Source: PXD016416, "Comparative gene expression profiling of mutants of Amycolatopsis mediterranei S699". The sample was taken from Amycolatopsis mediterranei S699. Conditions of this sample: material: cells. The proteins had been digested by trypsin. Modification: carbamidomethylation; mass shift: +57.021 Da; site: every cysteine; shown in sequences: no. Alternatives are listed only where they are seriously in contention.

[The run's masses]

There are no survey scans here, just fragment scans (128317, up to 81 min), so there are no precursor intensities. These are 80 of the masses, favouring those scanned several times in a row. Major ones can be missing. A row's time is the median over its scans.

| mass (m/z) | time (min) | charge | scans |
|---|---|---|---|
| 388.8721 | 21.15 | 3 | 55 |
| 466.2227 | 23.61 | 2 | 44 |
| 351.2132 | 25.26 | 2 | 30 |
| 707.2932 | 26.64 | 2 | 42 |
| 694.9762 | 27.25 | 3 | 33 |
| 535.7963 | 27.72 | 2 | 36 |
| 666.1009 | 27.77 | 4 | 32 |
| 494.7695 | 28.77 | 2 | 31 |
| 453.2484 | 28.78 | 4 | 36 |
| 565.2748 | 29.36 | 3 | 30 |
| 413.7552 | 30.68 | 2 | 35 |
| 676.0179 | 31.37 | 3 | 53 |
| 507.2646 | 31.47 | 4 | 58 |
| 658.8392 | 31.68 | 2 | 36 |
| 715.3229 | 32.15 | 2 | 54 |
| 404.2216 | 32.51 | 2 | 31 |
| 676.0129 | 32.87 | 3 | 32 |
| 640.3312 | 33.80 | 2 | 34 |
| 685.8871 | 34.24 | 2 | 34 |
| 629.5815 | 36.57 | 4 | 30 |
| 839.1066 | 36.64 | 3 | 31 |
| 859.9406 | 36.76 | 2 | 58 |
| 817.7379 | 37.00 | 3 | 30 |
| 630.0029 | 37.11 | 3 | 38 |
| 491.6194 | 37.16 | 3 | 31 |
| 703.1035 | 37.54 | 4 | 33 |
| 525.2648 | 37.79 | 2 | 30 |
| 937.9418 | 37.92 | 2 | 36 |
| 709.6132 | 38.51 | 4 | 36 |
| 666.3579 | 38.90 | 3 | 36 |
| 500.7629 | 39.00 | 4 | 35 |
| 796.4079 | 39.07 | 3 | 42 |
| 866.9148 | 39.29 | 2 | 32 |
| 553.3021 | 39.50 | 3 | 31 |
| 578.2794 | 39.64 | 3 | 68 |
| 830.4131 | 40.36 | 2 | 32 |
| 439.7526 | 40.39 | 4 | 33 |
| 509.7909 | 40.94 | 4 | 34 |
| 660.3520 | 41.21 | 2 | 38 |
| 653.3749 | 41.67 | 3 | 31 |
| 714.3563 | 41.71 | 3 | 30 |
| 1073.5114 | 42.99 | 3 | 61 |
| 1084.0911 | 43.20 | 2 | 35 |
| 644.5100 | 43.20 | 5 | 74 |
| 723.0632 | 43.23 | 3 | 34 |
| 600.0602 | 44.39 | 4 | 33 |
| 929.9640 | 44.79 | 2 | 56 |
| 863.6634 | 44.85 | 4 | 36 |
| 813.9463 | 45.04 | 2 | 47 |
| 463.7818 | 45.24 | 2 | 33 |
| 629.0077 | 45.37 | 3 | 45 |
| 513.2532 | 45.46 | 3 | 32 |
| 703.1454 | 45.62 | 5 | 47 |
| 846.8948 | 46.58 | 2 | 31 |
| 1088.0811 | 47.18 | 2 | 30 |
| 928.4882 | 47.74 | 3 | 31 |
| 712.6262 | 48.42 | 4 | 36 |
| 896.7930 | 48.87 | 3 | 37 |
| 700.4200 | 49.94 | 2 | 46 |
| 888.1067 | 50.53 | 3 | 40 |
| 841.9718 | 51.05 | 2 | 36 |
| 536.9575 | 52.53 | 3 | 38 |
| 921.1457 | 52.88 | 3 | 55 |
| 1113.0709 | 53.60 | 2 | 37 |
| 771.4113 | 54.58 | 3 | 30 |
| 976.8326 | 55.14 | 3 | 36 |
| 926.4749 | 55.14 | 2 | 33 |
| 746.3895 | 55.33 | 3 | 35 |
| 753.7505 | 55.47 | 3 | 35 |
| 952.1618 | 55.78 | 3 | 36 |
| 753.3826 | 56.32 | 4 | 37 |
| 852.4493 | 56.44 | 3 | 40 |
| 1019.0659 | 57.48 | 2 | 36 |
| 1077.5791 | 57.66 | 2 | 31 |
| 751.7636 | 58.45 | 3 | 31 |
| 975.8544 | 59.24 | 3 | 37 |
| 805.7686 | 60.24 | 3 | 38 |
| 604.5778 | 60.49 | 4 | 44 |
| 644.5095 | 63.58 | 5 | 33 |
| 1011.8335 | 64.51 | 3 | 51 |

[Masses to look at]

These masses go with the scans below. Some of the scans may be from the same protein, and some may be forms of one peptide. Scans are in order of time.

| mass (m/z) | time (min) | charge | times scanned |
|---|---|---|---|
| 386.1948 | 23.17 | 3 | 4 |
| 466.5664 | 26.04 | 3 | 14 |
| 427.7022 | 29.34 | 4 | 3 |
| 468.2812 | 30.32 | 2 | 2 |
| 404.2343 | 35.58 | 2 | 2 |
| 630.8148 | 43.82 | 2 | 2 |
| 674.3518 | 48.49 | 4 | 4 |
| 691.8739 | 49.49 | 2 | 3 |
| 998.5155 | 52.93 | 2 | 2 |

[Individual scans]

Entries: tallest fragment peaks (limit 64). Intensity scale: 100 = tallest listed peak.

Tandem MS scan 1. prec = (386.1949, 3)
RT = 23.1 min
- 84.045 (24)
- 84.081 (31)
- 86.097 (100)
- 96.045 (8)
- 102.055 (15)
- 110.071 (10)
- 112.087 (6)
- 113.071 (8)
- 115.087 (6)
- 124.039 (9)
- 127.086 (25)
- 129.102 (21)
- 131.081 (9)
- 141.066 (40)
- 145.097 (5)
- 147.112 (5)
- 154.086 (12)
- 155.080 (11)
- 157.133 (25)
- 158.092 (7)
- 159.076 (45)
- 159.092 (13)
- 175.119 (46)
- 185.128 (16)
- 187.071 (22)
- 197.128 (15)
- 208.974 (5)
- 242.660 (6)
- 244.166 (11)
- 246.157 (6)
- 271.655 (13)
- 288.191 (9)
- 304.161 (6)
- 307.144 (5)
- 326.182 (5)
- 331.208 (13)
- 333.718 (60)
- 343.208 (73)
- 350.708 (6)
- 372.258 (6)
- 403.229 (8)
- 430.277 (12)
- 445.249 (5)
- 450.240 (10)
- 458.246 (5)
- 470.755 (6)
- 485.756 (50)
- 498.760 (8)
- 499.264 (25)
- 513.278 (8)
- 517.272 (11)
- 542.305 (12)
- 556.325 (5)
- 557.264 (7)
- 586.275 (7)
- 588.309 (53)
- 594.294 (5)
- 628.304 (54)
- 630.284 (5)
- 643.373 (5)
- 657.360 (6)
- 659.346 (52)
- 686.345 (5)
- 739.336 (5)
Best candidate: GEALRGDDPAR (0.99)
Ion assignments:
- 84.045 (24) [immonium E-H2O]
- 84.081 (31) [unassigned]
- 86.097 (100) [immonium L/I]
- 96.045 (8) [unassigned]
- 102.055 (15) [immonium E]
- 110.071 (10) [unassigned]
- 112.087 (6) [immonium R-NH3]
- 113.071 (8) [unassigned]
- 115.087 (6) [unassigned]
- 124.039 (9) [unassigned]
- 127.086 (25) [unassigned]
- 129.102 (21) [unassigned]
- 131.081 (9) [unassigned]
- 141.066 (40) [unassigned]
- 145.097 (5) [unassigned]
- 147.112 (5) [unassigned]
- 154.086 (12) [unassigned]
- 155.080 (11) [unassigned]
- 157.133 (25) [unassigned]
- 158.092 (7) [y1-NH3]
- 159.076 (45) [a2]
- 159.092 (13) [unassigned]
- 175.119 (46) [y1]
- 185.128 (16) [unassigned]
- 187.071 (22) [b2]
- 197.128 (15) [unassigned]
- 208.974 (5) [unassigned]
- 242.660 (6) [unassigned]
- 244.166 (11) [unassigned]
- 246.157 (6) [y2]
- 271.655 (13) [unassigned]
- 288.191 (9) [unassigned]
- 304.161 (6) [unassigned]
- 307.144 (5) [unassigned]
- 326.182 (5) [y3-NH3]
- 331.208 (13) [unassigned]
- 333.718 (60) [unassigned]
- 343.208 (73) [y3]
- 350.708 (6) [unassigned]
- 372.258 (6) [unassigned]
- 403.229 (8) [unassigned]
- 430.277 (12) [unassigned]
- 445.249 (5) [unassigned]
- 450.240 (10) [y8++]
- 458.246 (5) [unassigned]
- 470.755 (6) [unassigned]
- 485.756 (50) [y9++]
- 498.760 (8) [unassigned]
- 499.264 (25) [unassigned]
- 513.278 (8) [unassigned]
- 517.272 (11) [unassigned]
- 542.305 (12) [unassigned]
- 556.325 (5) [unassigned]
- 557.264 (7) [unassigned]
- 586.275 (7) [unassigned]
- 588.309 (53) [unassigned]
- 594.294 (5) [unassigned]
- 628.304 (54) [unassigned]
- 630.284 (5) [y6]
- 643.373 (5) [unassigned]
- 657.360 (6) [unassigned]
- 659.346 (52) [unassigned]
- 686.345 (5) [unassigned]
- 739.336 (5) [unassigned]

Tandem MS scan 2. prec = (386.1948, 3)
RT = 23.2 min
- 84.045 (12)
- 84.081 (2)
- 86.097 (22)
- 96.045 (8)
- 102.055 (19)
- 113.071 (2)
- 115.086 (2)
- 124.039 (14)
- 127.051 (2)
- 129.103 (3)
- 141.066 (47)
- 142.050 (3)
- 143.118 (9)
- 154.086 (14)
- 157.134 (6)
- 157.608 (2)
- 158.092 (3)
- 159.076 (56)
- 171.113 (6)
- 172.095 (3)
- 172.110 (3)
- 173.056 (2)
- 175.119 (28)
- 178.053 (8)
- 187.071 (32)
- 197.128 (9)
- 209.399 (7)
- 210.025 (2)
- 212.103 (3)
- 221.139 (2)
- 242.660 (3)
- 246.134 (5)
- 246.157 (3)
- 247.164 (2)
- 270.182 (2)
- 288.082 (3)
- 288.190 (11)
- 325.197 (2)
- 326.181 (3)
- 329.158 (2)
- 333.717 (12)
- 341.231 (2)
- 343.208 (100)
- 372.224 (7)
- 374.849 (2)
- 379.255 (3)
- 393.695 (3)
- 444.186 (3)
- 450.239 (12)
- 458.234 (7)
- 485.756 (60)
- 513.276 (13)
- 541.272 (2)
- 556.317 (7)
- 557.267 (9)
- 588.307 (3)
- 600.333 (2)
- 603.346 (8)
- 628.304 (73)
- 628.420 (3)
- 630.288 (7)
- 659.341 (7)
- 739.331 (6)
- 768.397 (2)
Same precursor as scan 1 and at about the same time. Recurring here: that scan's b2, y1, y2, y3, y6, y8++ and y9++.
Best candidate: GEALRGDDPAR (0.99)
Ion assignments:
- 84.045 (12) [immonium E-H2O]
- 84.081 (2) [unassigned]
- 86.097 (22) [immonium L/I]
- 96.045 (8) [unassigned]
- 102.055 (19) [immonium E]
- 113.071 (2) [unassigned]
- 115.086 (2) [unassigned]
- 124.039 (14) [unassigned]
- 127.051 (2) [unassigned]
- 129.103 (3) [unassigned]
- 141.066 (47) [unassigned]
- 142.050 (3) [unassigned]
- 143.118 (9) [unassigned]
- 154.086 (14) [unassigned]
- 157.134 (6) [unassigned]
- 157.608 (2) [unassigned]
- 158.092 (3) [y1-NH3]
- 159.076 (56) [a2]
- 171.113 (6) [unassigned]
- 172.095 (3) [unassigned]
- 172.110 (3) [y3++]
- 173.056 (2) [internal GD]
- 175.119 (28) [y1]
- 178.053 (8) [unassigned]
- 187.071 (32) [b2]
- 197.128 (9) [unassigned]
- 209.399 (7) [unassigned]
- 210.025 (2) [unassigned]
- 212.103 (3) [unassigned]
- 221.139 (2) [unassigned]
- 242.660 (3) [unassigned]
- 246.134 (5) [unassigned]
- 246.157 (3) [y2]
- 247.164 (2) [unassigned]
- 270.182 (2) [unassigned]
- 288.082 (3) [internal GDD]
- 288.190 (11) [unassigned]
- 325.197 (2) [y3-H2O]
- 326.181 (3) [y3-NH3]
- 329.158 (2) [internal RGD]
- 333.717 (12) [unassigned]
- 341.231 (2) [internal ALR]
- 343.208 (100) [y3]
- 372.224 (7) [unassigned]
- 374.849 (2) [unassigned]
- 379.255 (3) [unassigned]
- 393.695 (3) [y7++]
- 444.186 (3) [internal RGDD]
- 450.239 (12) [y8++]
- 458.234 (7) [y4]
- 485.756 (60) [y9++]
- 513.276 (13) [unassigned]
- 541.272 (2) [y10-H2O++]
- 556.317 (7) [unassigned]
- 557.267 (9) [unassigned]
- 588.307 (3) [unassigned]
- 600.333 (2) [unassigned]
- 603.346 (8) [unassigned]
- 628.304 (73) [unassigned]
- 628.420 (3) [unassigned]
- 630.288 (7) [y6]
- 659.341 (7) [unassigned]
- 739.331 (6) [unassigned]
- 768.397 (2) [unassigned]

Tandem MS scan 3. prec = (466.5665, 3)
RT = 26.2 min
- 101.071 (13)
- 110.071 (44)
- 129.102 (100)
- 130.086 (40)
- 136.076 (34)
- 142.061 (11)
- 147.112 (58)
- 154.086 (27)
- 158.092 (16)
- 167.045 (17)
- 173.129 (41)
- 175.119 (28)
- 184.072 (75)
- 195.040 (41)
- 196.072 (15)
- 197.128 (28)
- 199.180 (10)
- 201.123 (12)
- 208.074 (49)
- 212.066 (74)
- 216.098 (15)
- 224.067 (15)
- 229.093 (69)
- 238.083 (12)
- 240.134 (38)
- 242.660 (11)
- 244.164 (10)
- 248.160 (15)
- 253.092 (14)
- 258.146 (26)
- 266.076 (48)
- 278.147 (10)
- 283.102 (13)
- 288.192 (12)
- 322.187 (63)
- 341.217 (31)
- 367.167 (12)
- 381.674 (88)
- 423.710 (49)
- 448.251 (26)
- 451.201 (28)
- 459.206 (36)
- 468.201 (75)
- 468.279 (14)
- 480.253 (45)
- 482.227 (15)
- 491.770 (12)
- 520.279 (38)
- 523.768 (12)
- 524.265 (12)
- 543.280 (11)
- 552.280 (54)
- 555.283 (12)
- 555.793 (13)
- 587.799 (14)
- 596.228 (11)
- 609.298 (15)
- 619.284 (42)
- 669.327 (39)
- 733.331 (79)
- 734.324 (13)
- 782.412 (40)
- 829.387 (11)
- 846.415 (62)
Best candidate: unassigned

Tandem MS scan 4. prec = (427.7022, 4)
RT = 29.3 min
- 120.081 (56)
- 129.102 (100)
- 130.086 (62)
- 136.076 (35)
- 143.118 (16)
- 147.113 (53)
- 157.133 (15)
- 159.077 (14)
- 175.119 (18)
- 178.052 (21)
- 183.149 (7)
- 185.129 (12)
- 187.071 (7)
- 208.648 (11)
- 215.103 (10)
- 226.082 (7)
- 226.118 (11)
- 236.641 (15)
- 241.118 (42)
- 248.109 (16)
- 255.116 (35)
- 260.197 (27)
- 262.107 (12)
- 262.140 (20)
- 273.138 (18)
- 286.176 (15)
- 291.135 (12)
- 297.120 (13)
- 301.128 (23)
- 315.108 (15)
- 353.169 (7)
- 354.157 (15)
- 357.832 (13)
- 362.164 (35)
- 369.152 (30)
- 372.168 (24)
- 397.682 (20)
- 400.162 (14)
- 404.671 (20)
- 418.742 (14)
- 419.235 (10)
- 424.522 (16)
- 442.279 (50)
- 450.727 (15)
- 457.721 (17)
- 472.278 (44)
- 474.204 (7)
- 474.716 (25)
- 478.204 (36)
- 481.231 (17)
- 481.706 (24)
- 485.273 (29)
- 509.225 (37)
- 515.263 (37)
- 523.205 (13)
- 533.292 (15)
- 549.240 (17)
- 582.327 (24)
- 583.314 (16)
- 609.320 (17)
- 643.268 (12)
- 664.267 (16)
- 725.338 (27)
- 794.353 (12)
Best candidate: no reliable match

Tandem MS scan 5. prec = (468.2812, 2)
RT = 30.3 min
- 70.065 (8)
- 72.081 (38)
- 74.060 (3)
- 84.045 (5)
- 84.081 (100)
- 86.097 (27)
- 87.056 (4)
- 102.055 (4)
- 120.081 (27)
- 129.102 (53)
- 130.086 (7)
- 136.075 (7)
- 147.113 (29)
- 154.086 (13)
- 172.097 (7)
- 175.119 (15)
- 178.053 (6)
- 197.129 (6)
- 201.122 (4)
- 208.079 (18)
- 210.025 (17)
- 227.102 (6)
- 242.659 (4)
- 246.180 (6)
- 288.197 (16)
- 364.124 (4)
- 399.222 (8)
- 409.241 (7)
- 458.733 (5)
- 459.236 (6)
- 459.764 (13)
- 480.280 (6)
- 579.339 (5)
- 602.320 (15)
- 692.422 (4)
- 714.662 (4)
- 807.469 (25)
Best candidate: KDIVAYVK (0.99)
Ion assignments:
- 70.065 (8) [unassigned]
- 72.081 (38) [immonium V]
- 74.060 (3) [unassigned]
- 84.045 (5) [unassigned]
- 84.081 (100) [immonium K-NH3]
- 86.097 (27) [immonium L/I]
- 87.056 (4) [unassigned]
- 102.055 (4) [unassigned]
- 120.081 (27) [unassigned]
- 129.102 (53) [y1-H2O]
- 130.086 (7) [y1-NH3]
- 136.075 (7) [immonium Y]
- 147.113 (29) [y1]
- 154.086 (13) [unassigned]
- 172.097 (7) [unassigned]
- 175.119 (15) [unassigned]
- 178.053 (6) [unassigned]
- 197.129 (6) [unassigned]
- 201.122 (4) [unassigned]
- 208.079 (18) [unassigned]
- 210.025 (17) [unassigned]
- 227.102 (6) [b2-NH3]
- 242.659 (4) [unassigned]
- 246.180 (6) [y2]
- 288.197 (16) [unassigned]
- 364.124 (4) [unassigned]
- 399.222 (8) [internal DIVA]
- 409.241 (7) [y3]
- 458.733 (5) [unassigned]
- 459.236 (6) [unassigned]
- 459.764 (13) [parent-NH3++]
- 480.280 (6) [y4]
- 579.339 (5) [y5]
- 602.320 (15) [unassigned]
- 692.422 (4) [y6]
- 714.662 (4) [unassigned]
- 807.469 (25) [y7]

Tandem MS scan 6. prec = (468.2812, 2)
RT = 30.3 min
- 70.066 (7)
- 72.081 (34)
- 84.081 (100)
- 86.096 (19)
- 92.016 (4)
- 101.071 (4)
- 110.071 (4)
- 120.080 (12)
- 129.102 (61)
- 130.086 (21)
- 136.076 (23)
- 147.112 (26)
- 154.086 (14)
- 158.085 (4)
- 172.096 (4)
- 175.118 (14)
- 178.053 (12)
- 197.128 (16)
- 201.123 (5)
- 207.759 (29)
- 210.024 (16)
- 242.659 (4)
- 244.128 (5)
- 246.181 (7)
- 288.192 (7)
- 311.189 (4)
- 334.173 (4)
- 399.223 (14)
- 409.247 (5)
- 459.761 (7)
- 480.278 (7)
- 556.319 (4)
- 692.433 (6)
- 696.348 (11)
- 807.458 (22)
Same precursor as scan 5 and at about the same time. Recurring here: that scan's y1, y2, y3, y4, y6 and y7.
Best candidate: KDIVAYVK (0.99)
Ion assignments:
- 70.066 (7) [unassigned]
- 72.081 (34) [immonium V]
- 84.081 (100) [immonium K-NH3]
- 86.096 (19) [immonium L/I]
- 92.016 (4) [unassigned]
- 101.071 (4) [unassigned]
- 110.071 (4) [unassigned]
- 120.080 (12) [unassigned]
- 129.102 (61) [y1-H2O]
- 130.086 (21) [y1-NH3]
- 136.076 (23) [immonium Y]
- 147.112 (26) [y1]
- 154.086 (14) [unassigned]
- 158.085 (4) [unassigned]
- 172.096 (4) [unassigned]
- 175.118 (14) [unassigned]
- 178.053 (12) [unassigned]
- 197.128 (16) [unassigned]
- 201.123 (5) [unassigned]
- 207.759 (29) [unassigned]
- 210.024 (16) [unassigned]
- 242.659 (4) [unassigned]
- 244.128 (5) [b2]
- 246.181 (7) [y2]
- 288.192 (7) [unassigned]
- 311.189 (4) [unassigned]
- 334.173 (4) [internal VAY]
- 399.223 (14) [internal DIVA]
- 409.247 (5) [y3]
- 459.761 (7) [parent-NH3++]
- 480.278 (7) [y4]
- 556.319 (4) [unassigned]
- 692.433 (6) [y6]
- 696.348 (11) [unassigned]
- 807.458 (22) [y7]

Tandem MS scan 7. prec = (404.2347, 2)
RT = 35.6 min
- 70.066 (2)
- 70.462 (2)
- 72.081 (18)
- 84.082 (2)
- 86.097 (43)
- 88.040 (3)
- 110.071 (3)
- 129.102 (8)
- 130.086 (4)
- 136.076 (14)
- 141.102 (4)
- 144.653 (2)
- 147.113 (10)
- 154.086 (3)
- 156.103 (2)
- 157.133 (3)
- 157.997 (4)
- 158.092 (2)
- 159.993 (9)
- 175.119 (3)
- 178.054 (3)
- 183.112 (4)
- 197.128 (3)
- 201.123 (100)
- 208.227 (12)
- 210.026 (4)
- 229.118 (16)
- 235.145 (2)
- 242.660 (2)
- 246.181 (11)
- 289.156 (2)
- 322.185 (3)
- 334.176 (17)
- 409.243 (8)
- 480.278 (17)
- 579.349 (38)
Against scan 5, the neutral mass is about 128.09 Da lighter. Recurring here: scan 5's y1, y2, y3, y4 and y5.
Best candidate: DIVAYVK (0.99)
Ion assignments:
- 70.066 (2) [unassigned]
- 70.462 (2) [unassigned]
- 72.081 (18) [immonium V]
- 84.082 (2) [immonium K-NH3]
- 86.097 (43) [immonium L/I]
- 88.040 (3) [a1]
- 110.071 (3) [unassigned]
- 129.102 (8) [y1-H2O]
- 130.086 (4) [y1-NH3]
- 136.076 (14) [immonium Y]
- 141.102 (4) [unassigned]
- 144.653 (2) [unassigned]
- 147.113 (10) [y1]
- 154.086 (3) [unassigned]
- 156.103 (2) [unassigned]
- 157.133 (3) [unassigned]
- 157.997 (4) [unassigned]
- 158.092 (2) [unassigned]
- 159.993 (9) [unassigned]
- 175.119 (3) [unassigned]
- 178.054 (3) [unassigned]
- 183.112 (4) [unassigned]
- 197.128 (3) [unassigned]
- 201.123 (100) [a2]
- 208.227 (12) [unassigned]
- 210.026 (4) [unassigned]
- 229.118 (16) [b2]
- 235.145 (2) [unassigned]
- 242.660 (2) [unassigned]
- 246.181 (11) [y2]
- 289.156 (2) [unassigned]
- 322.185 (3) [unassigned]
- 334.176 (17) [internal VAY]
- 409.243 (8) [y3]
- 480.278 (17) [y4]
- 579.349 (38) [y5]

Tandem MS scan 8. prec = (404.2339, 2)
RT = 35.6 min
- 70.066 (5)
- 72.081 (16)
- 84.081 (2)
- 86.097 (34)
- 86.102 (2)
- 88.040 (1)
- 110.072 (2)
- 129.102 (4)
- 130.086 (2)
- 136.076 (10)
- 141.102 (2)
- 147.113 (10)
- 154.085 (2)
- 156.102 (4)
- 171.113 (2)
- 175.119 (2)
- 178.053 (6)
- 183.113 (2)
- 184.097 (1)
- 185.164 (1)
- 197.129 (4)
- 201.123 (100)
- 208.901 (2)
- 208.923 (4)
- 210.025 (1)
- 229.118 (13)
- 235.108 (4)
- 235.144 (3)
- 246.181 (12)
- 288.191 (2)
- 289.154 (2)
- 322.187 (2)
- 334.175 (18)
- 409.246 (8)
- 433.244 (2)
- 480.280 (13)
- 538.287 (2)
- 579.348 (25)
Same precursor as scan 7 and at about the same time. Shared peaks include that scan's b2, y1, y2, y3, y4 and y5.
Best candidate: DIVAYVK (0.99)
Ion assignments:
- 70.066 (5) [unassigned]
- 72.081 (16) [immonium V]
- 84.081 (2) [immonium K-NH3]
- 86.097 (34) [immonium L/I]
- 86.102 (2) [unassigned]
- 88.040 (1) [a1]
- 110.072 (2) [unassigned]
- 129.102 (4) [y1-H2O]
- 130.086 (2) [y1-NH3]
- 136.076 (10) [immonium Y]
- 141.102 (2) [unassigned]
- 147.113 (10) [y1]
- 154.085 (2) [unassigned]
- 156.102 (4) [unassigned]
- 171.113 (2) [internal VA]
- 175.119 (2) [unassigned]
- 178.053 (6) [unassigned]
- 183.113 (2) [unassigned]
- 184.097 (1) [unassigned]
- 185.164 (1) [unassigned]
- 197.129 (4) [unassigned]
- 201.123 (100) [a2]
- 208.901 (2) [unassigned]
- 208.923 (4) [unassigned]
- 210.025 (1) [unassigned]
- 229.118 (13) [b2]
- 235.108 (4) [internal AY]
- 235.144 (3) [unassigned]
- 246.181 (12) [y2]
- 288.191 (2) [unassigned]
- 289.154 (2) [unassigned]
- 322.187 (2) [unassigned]
- 334.175 (18) [internal VAY]
- 409.246 (8) [y3]
- 433.244 (2) [internal VAYV]
- 480.280 (13) [y4]
- 538.287 (2) [unassigned]
- 579.348 (25) [y5]

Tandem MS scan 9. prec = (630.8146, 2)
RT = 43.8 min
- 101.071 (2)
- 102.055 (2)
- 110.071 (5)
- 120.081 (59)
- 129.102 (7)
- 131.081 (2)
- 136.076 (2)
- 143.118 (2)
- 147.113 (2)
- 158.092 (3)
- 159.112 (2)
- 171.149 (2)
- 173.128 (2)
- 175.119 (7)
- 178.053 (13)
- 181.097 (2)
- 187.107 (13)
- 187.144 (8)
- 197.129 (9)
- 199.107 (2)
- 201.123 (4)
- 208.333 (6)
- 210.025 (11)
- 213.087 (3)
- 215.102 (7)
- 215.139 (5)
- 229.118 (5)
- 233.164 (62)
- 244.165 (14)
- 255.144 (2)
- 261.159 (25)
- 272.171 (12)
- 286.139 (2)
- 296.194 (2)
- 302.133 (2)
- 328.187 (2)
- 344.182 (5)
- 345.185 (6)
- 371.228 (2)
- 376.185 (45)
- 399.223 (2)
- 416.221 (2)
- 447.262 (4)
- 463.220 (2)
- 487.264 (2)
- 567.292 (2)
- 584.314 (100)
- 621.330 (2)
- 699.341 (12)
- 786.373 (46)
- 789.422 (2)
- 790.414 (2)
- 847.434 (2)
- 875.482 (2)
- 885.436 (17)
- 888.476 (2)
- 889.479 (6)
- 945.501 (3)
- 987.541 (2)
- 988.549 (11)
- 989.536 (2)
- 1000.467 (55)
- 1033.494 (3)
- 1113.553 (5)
Best candidate: FLDVSDPTNPR (0.99)
Ion assignments:
- 101.071 (2) [unassigned]
- 102.055 (2) [unassigned]
- 110.071 (5) [unassigned]
- 120.081 (59) [immonium F]
- 129.102 (7) [unassigned]
- 131.081 (2) [unassigned]
- 136.076 (2) [unassigned]
- 143.118 (2) [unassigned]
- 147.113 (2) [unassigned]
- 158.092 (3) [y1-NH3]
- 159.112 (2) [internal VS-CO]
- 171.149 (2) [unassigned]
- 173.128 (2) [unassigned]
- 175.119 (7) [y1]
- 178.053 (13) [unassigned]
- 181.097 (2) [internal PT-H2O]
- 187.107 (13) [internal VS]
- 187.144 (8) [unassigned]
- 197.129 (9) [unassigned]
- 199.107 (2) [internal PT]
- 201.123 (4) [internal LD-CO]
- 208.333 (6) [unassigned]
- 210.025 (11) [unassigned]
- 213.087 (3) [internal DP]
- 215.102 (7) [internal DV]
- 215.139 (5) [unassigned]
- 229.118 (5) [internal LD]
- 233.164 (62) [a2]
- 244.165 (14) [unassigned]
- 255.144 (2) [y2-NH3]
- 261.159 (25) [b2]
- 272.171 (12) [y2]
- 286.139 (2) [unassigned]
- 296.194 (2) [unassigned]
- 302.133 (2) [internal DVS]
- 328.187 (2) [internal LDV]
- 344.182 (5) [unassigned]
- 345.185 (6) [unassigned]
- 371.228 (2) [unassigned]
- 376.185 (45) [b3]
- 399.223 (2) [unassigned]
- 416.221 (2) [unassigned]
- 447.262 (4) [unassigned]
- 463.220 (2) [unassigned]
- 487.264 (2) [y4]
- 567.292 (2) [y5-NH3]
- 584.314 (100) [y5]
- 621.330 (2) [unassigned]
- 699.341 (12) [y6]
- 786.373 (46) [y7]
- 789.422 (2) [unassigned]
- 790.414 (2) [unassigned]
- 847.434 (2) [unassigned]
- 875.482 (2) [unassigned]
- 885.436 (17) [y8]
- 888.476 (2) [unassigned]
- 889.479 (6) [unassigned]
- 945.501 (3) [unassigned]
- 987.541 (2) [unassigned]
- 988.549 (11) [unassigned]
- 989.536 (2) [unassigned]
- 1000.467 (55) [y9]
- 1033.494 (3) [unassigned]
- 1113.553 (5) [y10]

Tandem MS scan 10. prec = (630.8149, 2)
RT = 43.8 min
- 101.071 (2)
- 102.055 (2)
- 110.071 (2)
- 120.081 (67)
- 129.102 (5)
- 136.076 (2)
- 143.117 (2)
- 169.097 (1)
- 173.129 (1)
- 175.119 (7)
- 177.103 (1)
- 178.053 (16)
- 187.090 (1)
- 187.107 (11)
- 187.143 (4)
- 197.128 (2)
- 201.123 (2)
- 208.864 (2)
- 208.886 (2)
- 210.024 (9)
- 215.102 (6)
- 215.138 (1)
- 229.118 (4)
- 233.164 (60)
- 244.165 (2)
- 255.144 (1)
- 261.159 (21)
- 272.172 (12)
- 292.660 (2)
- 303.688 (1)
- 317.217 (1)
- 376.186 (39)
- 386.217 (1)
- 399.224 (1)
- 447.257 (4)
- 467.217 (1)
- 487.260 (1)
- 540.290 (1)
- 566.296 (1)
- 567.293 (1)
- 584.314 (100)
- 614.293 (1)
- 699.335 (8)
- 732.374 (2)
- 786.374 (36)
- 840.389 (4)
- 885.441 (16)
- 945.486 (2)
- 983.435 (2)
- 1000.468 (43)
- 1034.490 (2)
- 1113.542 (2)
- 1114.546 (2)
The same precursor as scan 9 and at about the same time. Shared peaks include scan 9's y2, y4, y5, y6, y7, y8, y9 and y10.
Best candidate: FLDVSDPTNPR (0.99)
Ion assignments:
- 101.071 (2) [unassigned]
- 102.055 (2) [unassigned]
- 110.071 (2) [unassigned]
- 120.081 (67) [immonium F]
- 129.102 (5) [unassigned]
- 136.076 (2) [unassigned]
- 143.117 (2) [unassigned]
- 169.097 (1) [internal VS-H2O]
- 173.129 (1) [unassigned]
- 175.119 (7) [y1]
- 177.103 (1) [unassigned]
- 178.053 (16) [unassigned]
- 187.090 (1) [unassigned]
- 187.107 (11) [internal VS]
- 187.143 (4) [unassigned]
- 197.128 (2) [unassigned]
- 201.123 (2) [internal LD-CO]
- 208.864 (2) [unassigned]
- 208.886 (2) [unassigned]
- 210.024 (9) [unassigned]
- 215.102 (6) [internal DV]
- 215.138 (1) [unassigned]
- 229.118 (4) [internal LD]
- 233.164 (60) [a2]
- 244.165 (2) [unassigned]
- 255.144 (1) [y2-NH3]
- 261.159 (21) [b2]
- 272.172 (12) [y2]
- 292.660 (2) [y5++]
- 303.688 (1) [unassigned]
- 317.217 (1) [unassigned]
- 376.186 (39) [b3]
- 386.217 (1) [y3]
- 399.224 (1) [unassigned]
- 447.257 (4) [unassigned]
- 467.217 (1) [unassigned]
- 487.260 (1) [y4]
- 540.290 (1) [unassigned]
- 566.296 (1) [y5-H2O]
- 567.293 (1) [y5-NH3]
- 584.314 (100) [y5]
- 614.293 (1) [unassigned]
- 699.335 (8) [y6]
- 732.374 (2) [unassigned]
- 786.374 (36) [y7]
- 840.389 (4) [unassigned]
- 885.441 (16) [y8]
- 945.486 (2) [unassigned]
- 983.435 (2) [y9-NH3]
- 1000.468 (43) [y9]
- 1034.490 (2) [unassigned]
- 1113.542 (2) [y10]
- 1114.546 (2) [y10 isotope]

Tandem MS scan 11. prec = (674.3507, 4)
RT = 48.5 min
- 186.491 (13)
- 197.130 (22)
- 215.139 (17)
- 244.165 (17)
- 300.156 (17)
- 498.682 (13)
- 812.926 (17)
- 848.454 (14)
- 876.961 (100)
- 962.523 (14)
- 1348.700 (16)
Best candidate: LTEAEIDAVGAYIQAHGGGIQRPAEK (0.60); else anything else (0.40)
Ion assignments:
- 186.491 (13) [unassigned]
- 197.130 (22) [b2-H2O]
- 215.139 (17) [b2]
- 244.165 (17) [unassigned]
- 300.156 (17) [internal IDA]
- 498.682 (13) [unassigned]
- 812.926 (17) [y15++]
- 848.454 (14) [y16++]
- 876.961 (100) [y17++]
- 962.523 (14) [unassigned]
- 1348.700 (16) [y13]

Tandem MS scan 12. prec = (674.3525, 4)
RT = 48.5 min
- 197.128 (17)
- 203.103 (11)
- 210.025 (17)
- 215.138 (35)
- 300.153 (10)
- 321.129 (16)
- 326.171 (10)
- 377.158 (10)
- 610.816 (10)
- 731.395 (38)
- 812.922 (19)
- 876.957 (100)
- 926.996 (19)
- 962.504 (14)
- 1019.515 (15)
Best candidate: LTEAEIDAVGAYIQAHGGGIQRPAEK (0.60); else anything else (0.40)
Ion assignments:
- 197.128 (17) [b2-H2O]
- 203.103 (11) [unassigned]
- 210.025 (17) [unassigned]
- 215.138 (35) [b2]
- 300.153 (10) [internal IDA]
- 321.129 (16) [unassigned]
- 326.171 (10) [b3-H2O]
- 377.158 (10) [unassigned]
- 610.816 (10) [y12++]
- 731.395 (38) [y14++]
- 812.922 (19) [y15++]
- 876.957 (100) [y17++]
- 926.996 (19) [unassigned]
- 962.504 (14) [unassigned]
- 1019.515 (15) [y20++]

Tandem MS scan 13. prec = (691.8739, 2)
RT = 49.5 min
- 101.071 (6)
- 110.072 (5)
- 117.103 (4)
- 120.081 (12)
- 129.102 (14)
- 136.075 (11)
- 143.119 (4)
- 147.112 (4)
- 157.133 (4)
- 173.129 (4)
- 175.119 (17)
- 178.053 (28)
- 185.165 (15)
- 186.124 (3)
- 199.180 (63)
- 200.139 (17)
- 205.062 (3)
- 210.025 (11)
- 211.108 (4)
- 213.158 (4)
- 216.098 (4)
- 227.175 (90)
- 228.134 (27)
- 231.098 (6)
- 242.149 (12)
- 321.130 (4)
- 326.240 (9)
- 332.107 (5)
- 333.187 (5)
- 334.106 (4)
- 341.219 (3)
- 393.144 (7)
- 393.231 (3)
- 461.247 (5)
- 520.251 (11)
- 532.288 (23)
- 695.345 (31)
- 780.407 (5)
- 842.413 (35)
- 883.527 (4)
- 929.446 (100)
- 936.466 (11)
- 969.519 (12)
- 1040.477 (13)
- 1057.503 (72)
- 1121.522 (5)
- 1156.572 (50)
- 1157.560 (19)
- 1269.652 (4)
Best candidate: ILVQSFYAQGTR (0.99)
Ion assignments:
- 101.071 (6) [immonium Q]
- 110.072 (5) [unassigned]
- 117.103 (4) [unassigned]
- 120.081 (12) [immonium F]
- 129.102 (14) [unassigned]
- 136.075 (11) [immonium Y]
- 143.119 (4) [unassigned]
- 147.112 (4) [unassigned]
- 157.133 (4) [unassigned]
- 173.129 (4) [unassigned]
- 175.119 (17) [y1]
- 178.053 (28) [unassigned]
- 185.165 (15) [internal LV-CO]
- 186.124 (3) [unassigned]
- 199.180 (63) [a2]
- 200.139 (17) [internal VQ-CO]
- 205.062 (3) [unassigned]
- 210.025 (11) [unassigned]
- 211.108 (4) [unassigned]
- 213.158 (4) [internal LV]
- 216.098 (4) [internal QS]
- 227.175 (90) [b2]
- 228.134 (27) [internal VQ]
- 231.098 (6) [unassigned]
- 242.149 (12) [unassigned]
- 321.130 (4) [unassigned]
- 326.240 (9) [b3]
- 332.107 (5) [unassigned]
- 333.187 (5) [y3]
- 334.106 (4) [unassigned]
- 341.219 (3) [internal LVQ]
- 393.144 (7) [unassigned]
- 393.231 (3) [unassigned]
- 461.247 (5) [y4]
- 520.251 (11) [y9-H2O++]
- 532.288 (23) [unassigned]
- 695.345 (31) [y6]
- 780.407 (5) [unassigned]
- 842.413 (35) [y7]
- 883.527 (4) [unassigned]
- 929.446 (100) [y8]
- 936.466 (11) [unassigned]
- 969.519 (12) [unassigned]
- 1040.477 (13) [y9-NH3]
- 1057.503 (72) [y9]
- 1121.522 (5) [unassigned]
- 1156.572 (50) [y10]
- 1157.560 (19) [unassigned]
- 1269.652 (4) [y11]

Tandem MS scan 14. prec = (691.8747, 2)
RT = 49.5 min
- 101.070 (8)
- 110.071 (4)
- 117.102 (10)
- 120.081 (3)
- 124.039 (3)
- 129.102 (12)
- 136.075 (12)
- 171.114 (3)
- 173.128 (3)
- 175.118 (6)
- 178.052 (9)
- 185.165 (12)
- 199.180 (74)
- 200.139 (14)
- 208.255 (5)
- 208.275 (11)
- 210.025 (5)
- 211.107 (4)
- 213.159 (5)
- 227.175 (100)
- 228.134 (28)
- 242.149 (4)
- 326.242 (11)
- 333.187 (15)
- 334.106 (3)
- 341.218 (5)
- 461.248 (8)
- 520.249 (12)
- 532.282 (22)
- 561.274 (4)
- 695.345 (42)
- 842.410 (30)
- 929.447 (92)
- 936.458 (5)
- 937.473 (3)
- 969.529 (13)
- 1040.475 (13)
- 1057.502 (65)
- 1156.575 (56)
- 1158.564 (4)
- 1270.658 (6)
Same precursor as scan 13 and at about the same time. The peaks in common include scan 13's y1, y3, y4, y6, y7, y8, y9 and y10.
Best candidate: ILVQSFYAQGTR (0.99)
Ion assignments:
- 101.070 (8) [immonium Q]
- 110.071 (4) [unassigned]
- 117.102 (10) [unassigned]
- 120.081 (3) [immonium F]
- 124.039 (3) [unassigned]
- 129.102 (12) [unassigned]
- 136.075 (12) [immonium Y]
- 171.114 (3) [unassigned]
- 173.128 (3) [unassigned]
- 175.118 (6) [y1]
- 178.052 (9) [unassigned]
- 185.165 (12) [internal LV-CO]
- 199.180 (74) [a2]
- 200.139 (14) [internal VQ-CO]
- 208.255 (5) [unassigned]
- 208.275 (11) [unassigned]
- 210.025 (5) [unassigned]
- 211.107 (4) [unassigned]
- 213.159 (5) [internal LV]
- 227.175 (100) [b2]
- 228.134 (28) [internal VQ]
- 242.149 (4) [unassigned]
- 326.242 (11) [b3]
- 333.187 (15) [y3]
- 334.106 (3) [unassigned]
- 341.218 (5) [internal LVQ]
- 461.248 (8) [y4]
- 520.249 (12) [y9-H2O++]
- 532.282 (22) [y5]
- 561.274 (4) [unassigned]
- 695.345 (42) [y6]
- 842.410 (30) [y7]
- 929.447 (92) [y8]
- 936.458 (5) [unassigned]
- 937.473 (3) [unassigned]
- 969.529 (13) [unassigned]
- 1040.475 (13) [y9-NH3]
- 1057.502 (65) [y9]
- 1156.575 (56) [y10]
- 1158.564 (4) [unassigned]
- 1270.658 (6) [unassigned]

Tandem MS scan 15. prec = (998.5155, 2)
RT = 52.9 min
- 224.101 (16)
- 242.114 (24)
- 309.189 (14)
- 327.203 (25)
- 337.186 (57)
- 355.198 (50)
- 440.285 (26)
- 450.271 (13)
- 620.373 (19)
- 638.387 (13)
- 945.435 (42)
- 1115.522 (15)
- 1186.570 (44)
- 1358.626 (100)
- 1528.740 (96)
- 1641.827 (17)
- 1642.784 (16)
Best candidate: GPSLIGIGDAAVYFQTSSGR (0.90)
Ion assignments:
- 224.101 (16) [b3-H2O]
- 242.114 (24) [b3]
- 309.189 (14) [unassigned]
- 327.203 (25) [a4]
- 337.186 (57) [b4-H2O]
- 355.198 (50) [b4]
- 440.285 (26) [unassigned]
- 450.271 (13) [b5-H2O]
- 620.373 (19) [b7-H2O]
- 638.387 (13) [b7]
- 945.435 (42) [y8]
- 1115.522 (15) [unassigned]
- 1186.570 (44) [unassigned]
- 1358.626 (100) [y13]
- 1528.740 (96) [y15]
- 1641.827 (17) [y16]
- 1642.784 (16) [unassigned]

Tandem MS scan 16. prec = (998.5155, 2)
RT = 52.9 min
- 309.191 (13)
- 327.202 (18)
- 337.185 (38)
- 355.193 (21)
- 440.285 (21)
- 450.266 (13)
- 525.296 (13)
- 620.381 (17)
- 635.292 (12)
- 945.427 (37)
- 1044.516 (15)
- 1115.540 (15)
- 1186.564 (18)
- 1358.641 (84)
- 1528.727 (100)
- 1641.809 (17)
Same precursor as scan 15 and at about the same time. The peaks in common include that scan's b4, y8, y13, y15 and y16.
Best candidate: GPSLIGIGDAAVYFQTSSGR (0.90)
Ion assignments:
- 309.191 (13) [unassigned]
- 327.202 (18) [a4]
- 337.185 (38) [b4-H2O]
- 355.193 (21) [b4]
- 440.285 (21) [unassigned]
- 450.266 (13) [b5-H2O]
- 525.296 (13) [b6]
- 620.381 (17) [b7-H2O]
- 635.292 (12) [unassigned]
- 945.427 (37) [y8]
- 1044.516 (15) [y9]
- 1115.540 (15) [y10]
- 1186.564 (18) [y11]
- 1358.641 (84) [y13]
- 1528.727 (100) [y15]
- 1641.809 (17) [y16]

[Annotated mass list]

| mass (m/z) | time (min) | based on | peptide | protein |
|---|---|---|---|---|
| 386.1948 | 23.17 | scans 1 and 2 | GEALRGDDPAR | Cytochrome bc1 complex cytochrome c subunit (A0A9R0NUC5) |
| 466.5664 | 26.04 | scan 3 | unknown | - |
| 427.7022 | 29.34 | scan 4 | unknown | - |
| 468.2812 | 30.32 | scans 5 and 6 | KDIVAYVK | Cytochrome bc1 complex cytochrome c subunit (A0A9R0NUC5) |
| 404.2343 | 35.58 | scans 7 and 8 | DIVAYVK | Cytochrome bc1 complex cytochrome c subunit (A0A9R0NUC5) |
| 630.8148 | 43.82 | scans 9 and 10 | FLDVSDPTNPR | LVIVD repeat-containing protein (A0A9R0UC67) |
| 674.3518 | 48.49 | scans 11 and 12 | LTEAEIDAVGAYIQAHGGGIQRPAEK (uncertain) | Cytochrome bc1 complex cytochrome c subunit (A0A9R0NUC5), if the peptide is right |
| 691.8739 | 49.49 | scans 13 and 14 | ILVQSFYAQGTR | LVIVD repeat-containing protein (A0A9R0UC67) |
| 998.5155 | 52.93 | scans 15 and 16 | GPSLIGIGDAAVYFQTSSGR | Cytochrome bc1 complex cytochrome c subunit (A0A9R0NUC5) |

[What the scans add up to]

- Scans 1, 2, 5, 6, 7, 8, 15 and 16: 4 peptides of Cytochrome bc1 complex cytochrome c subunit (RAM_11210, A0A9R0NUC5). These scans cover residues 84-103, 146-156 and 220-227 of its 272 residues. Scans 11 and 12 may belong here too.
- Scans 9, 10, 13 and 14: 2 peptides of LVIVD repeat-containing protein (RAM_35540, A0A9R0UC67). These scans cover residues 384-406 of its 444 residues.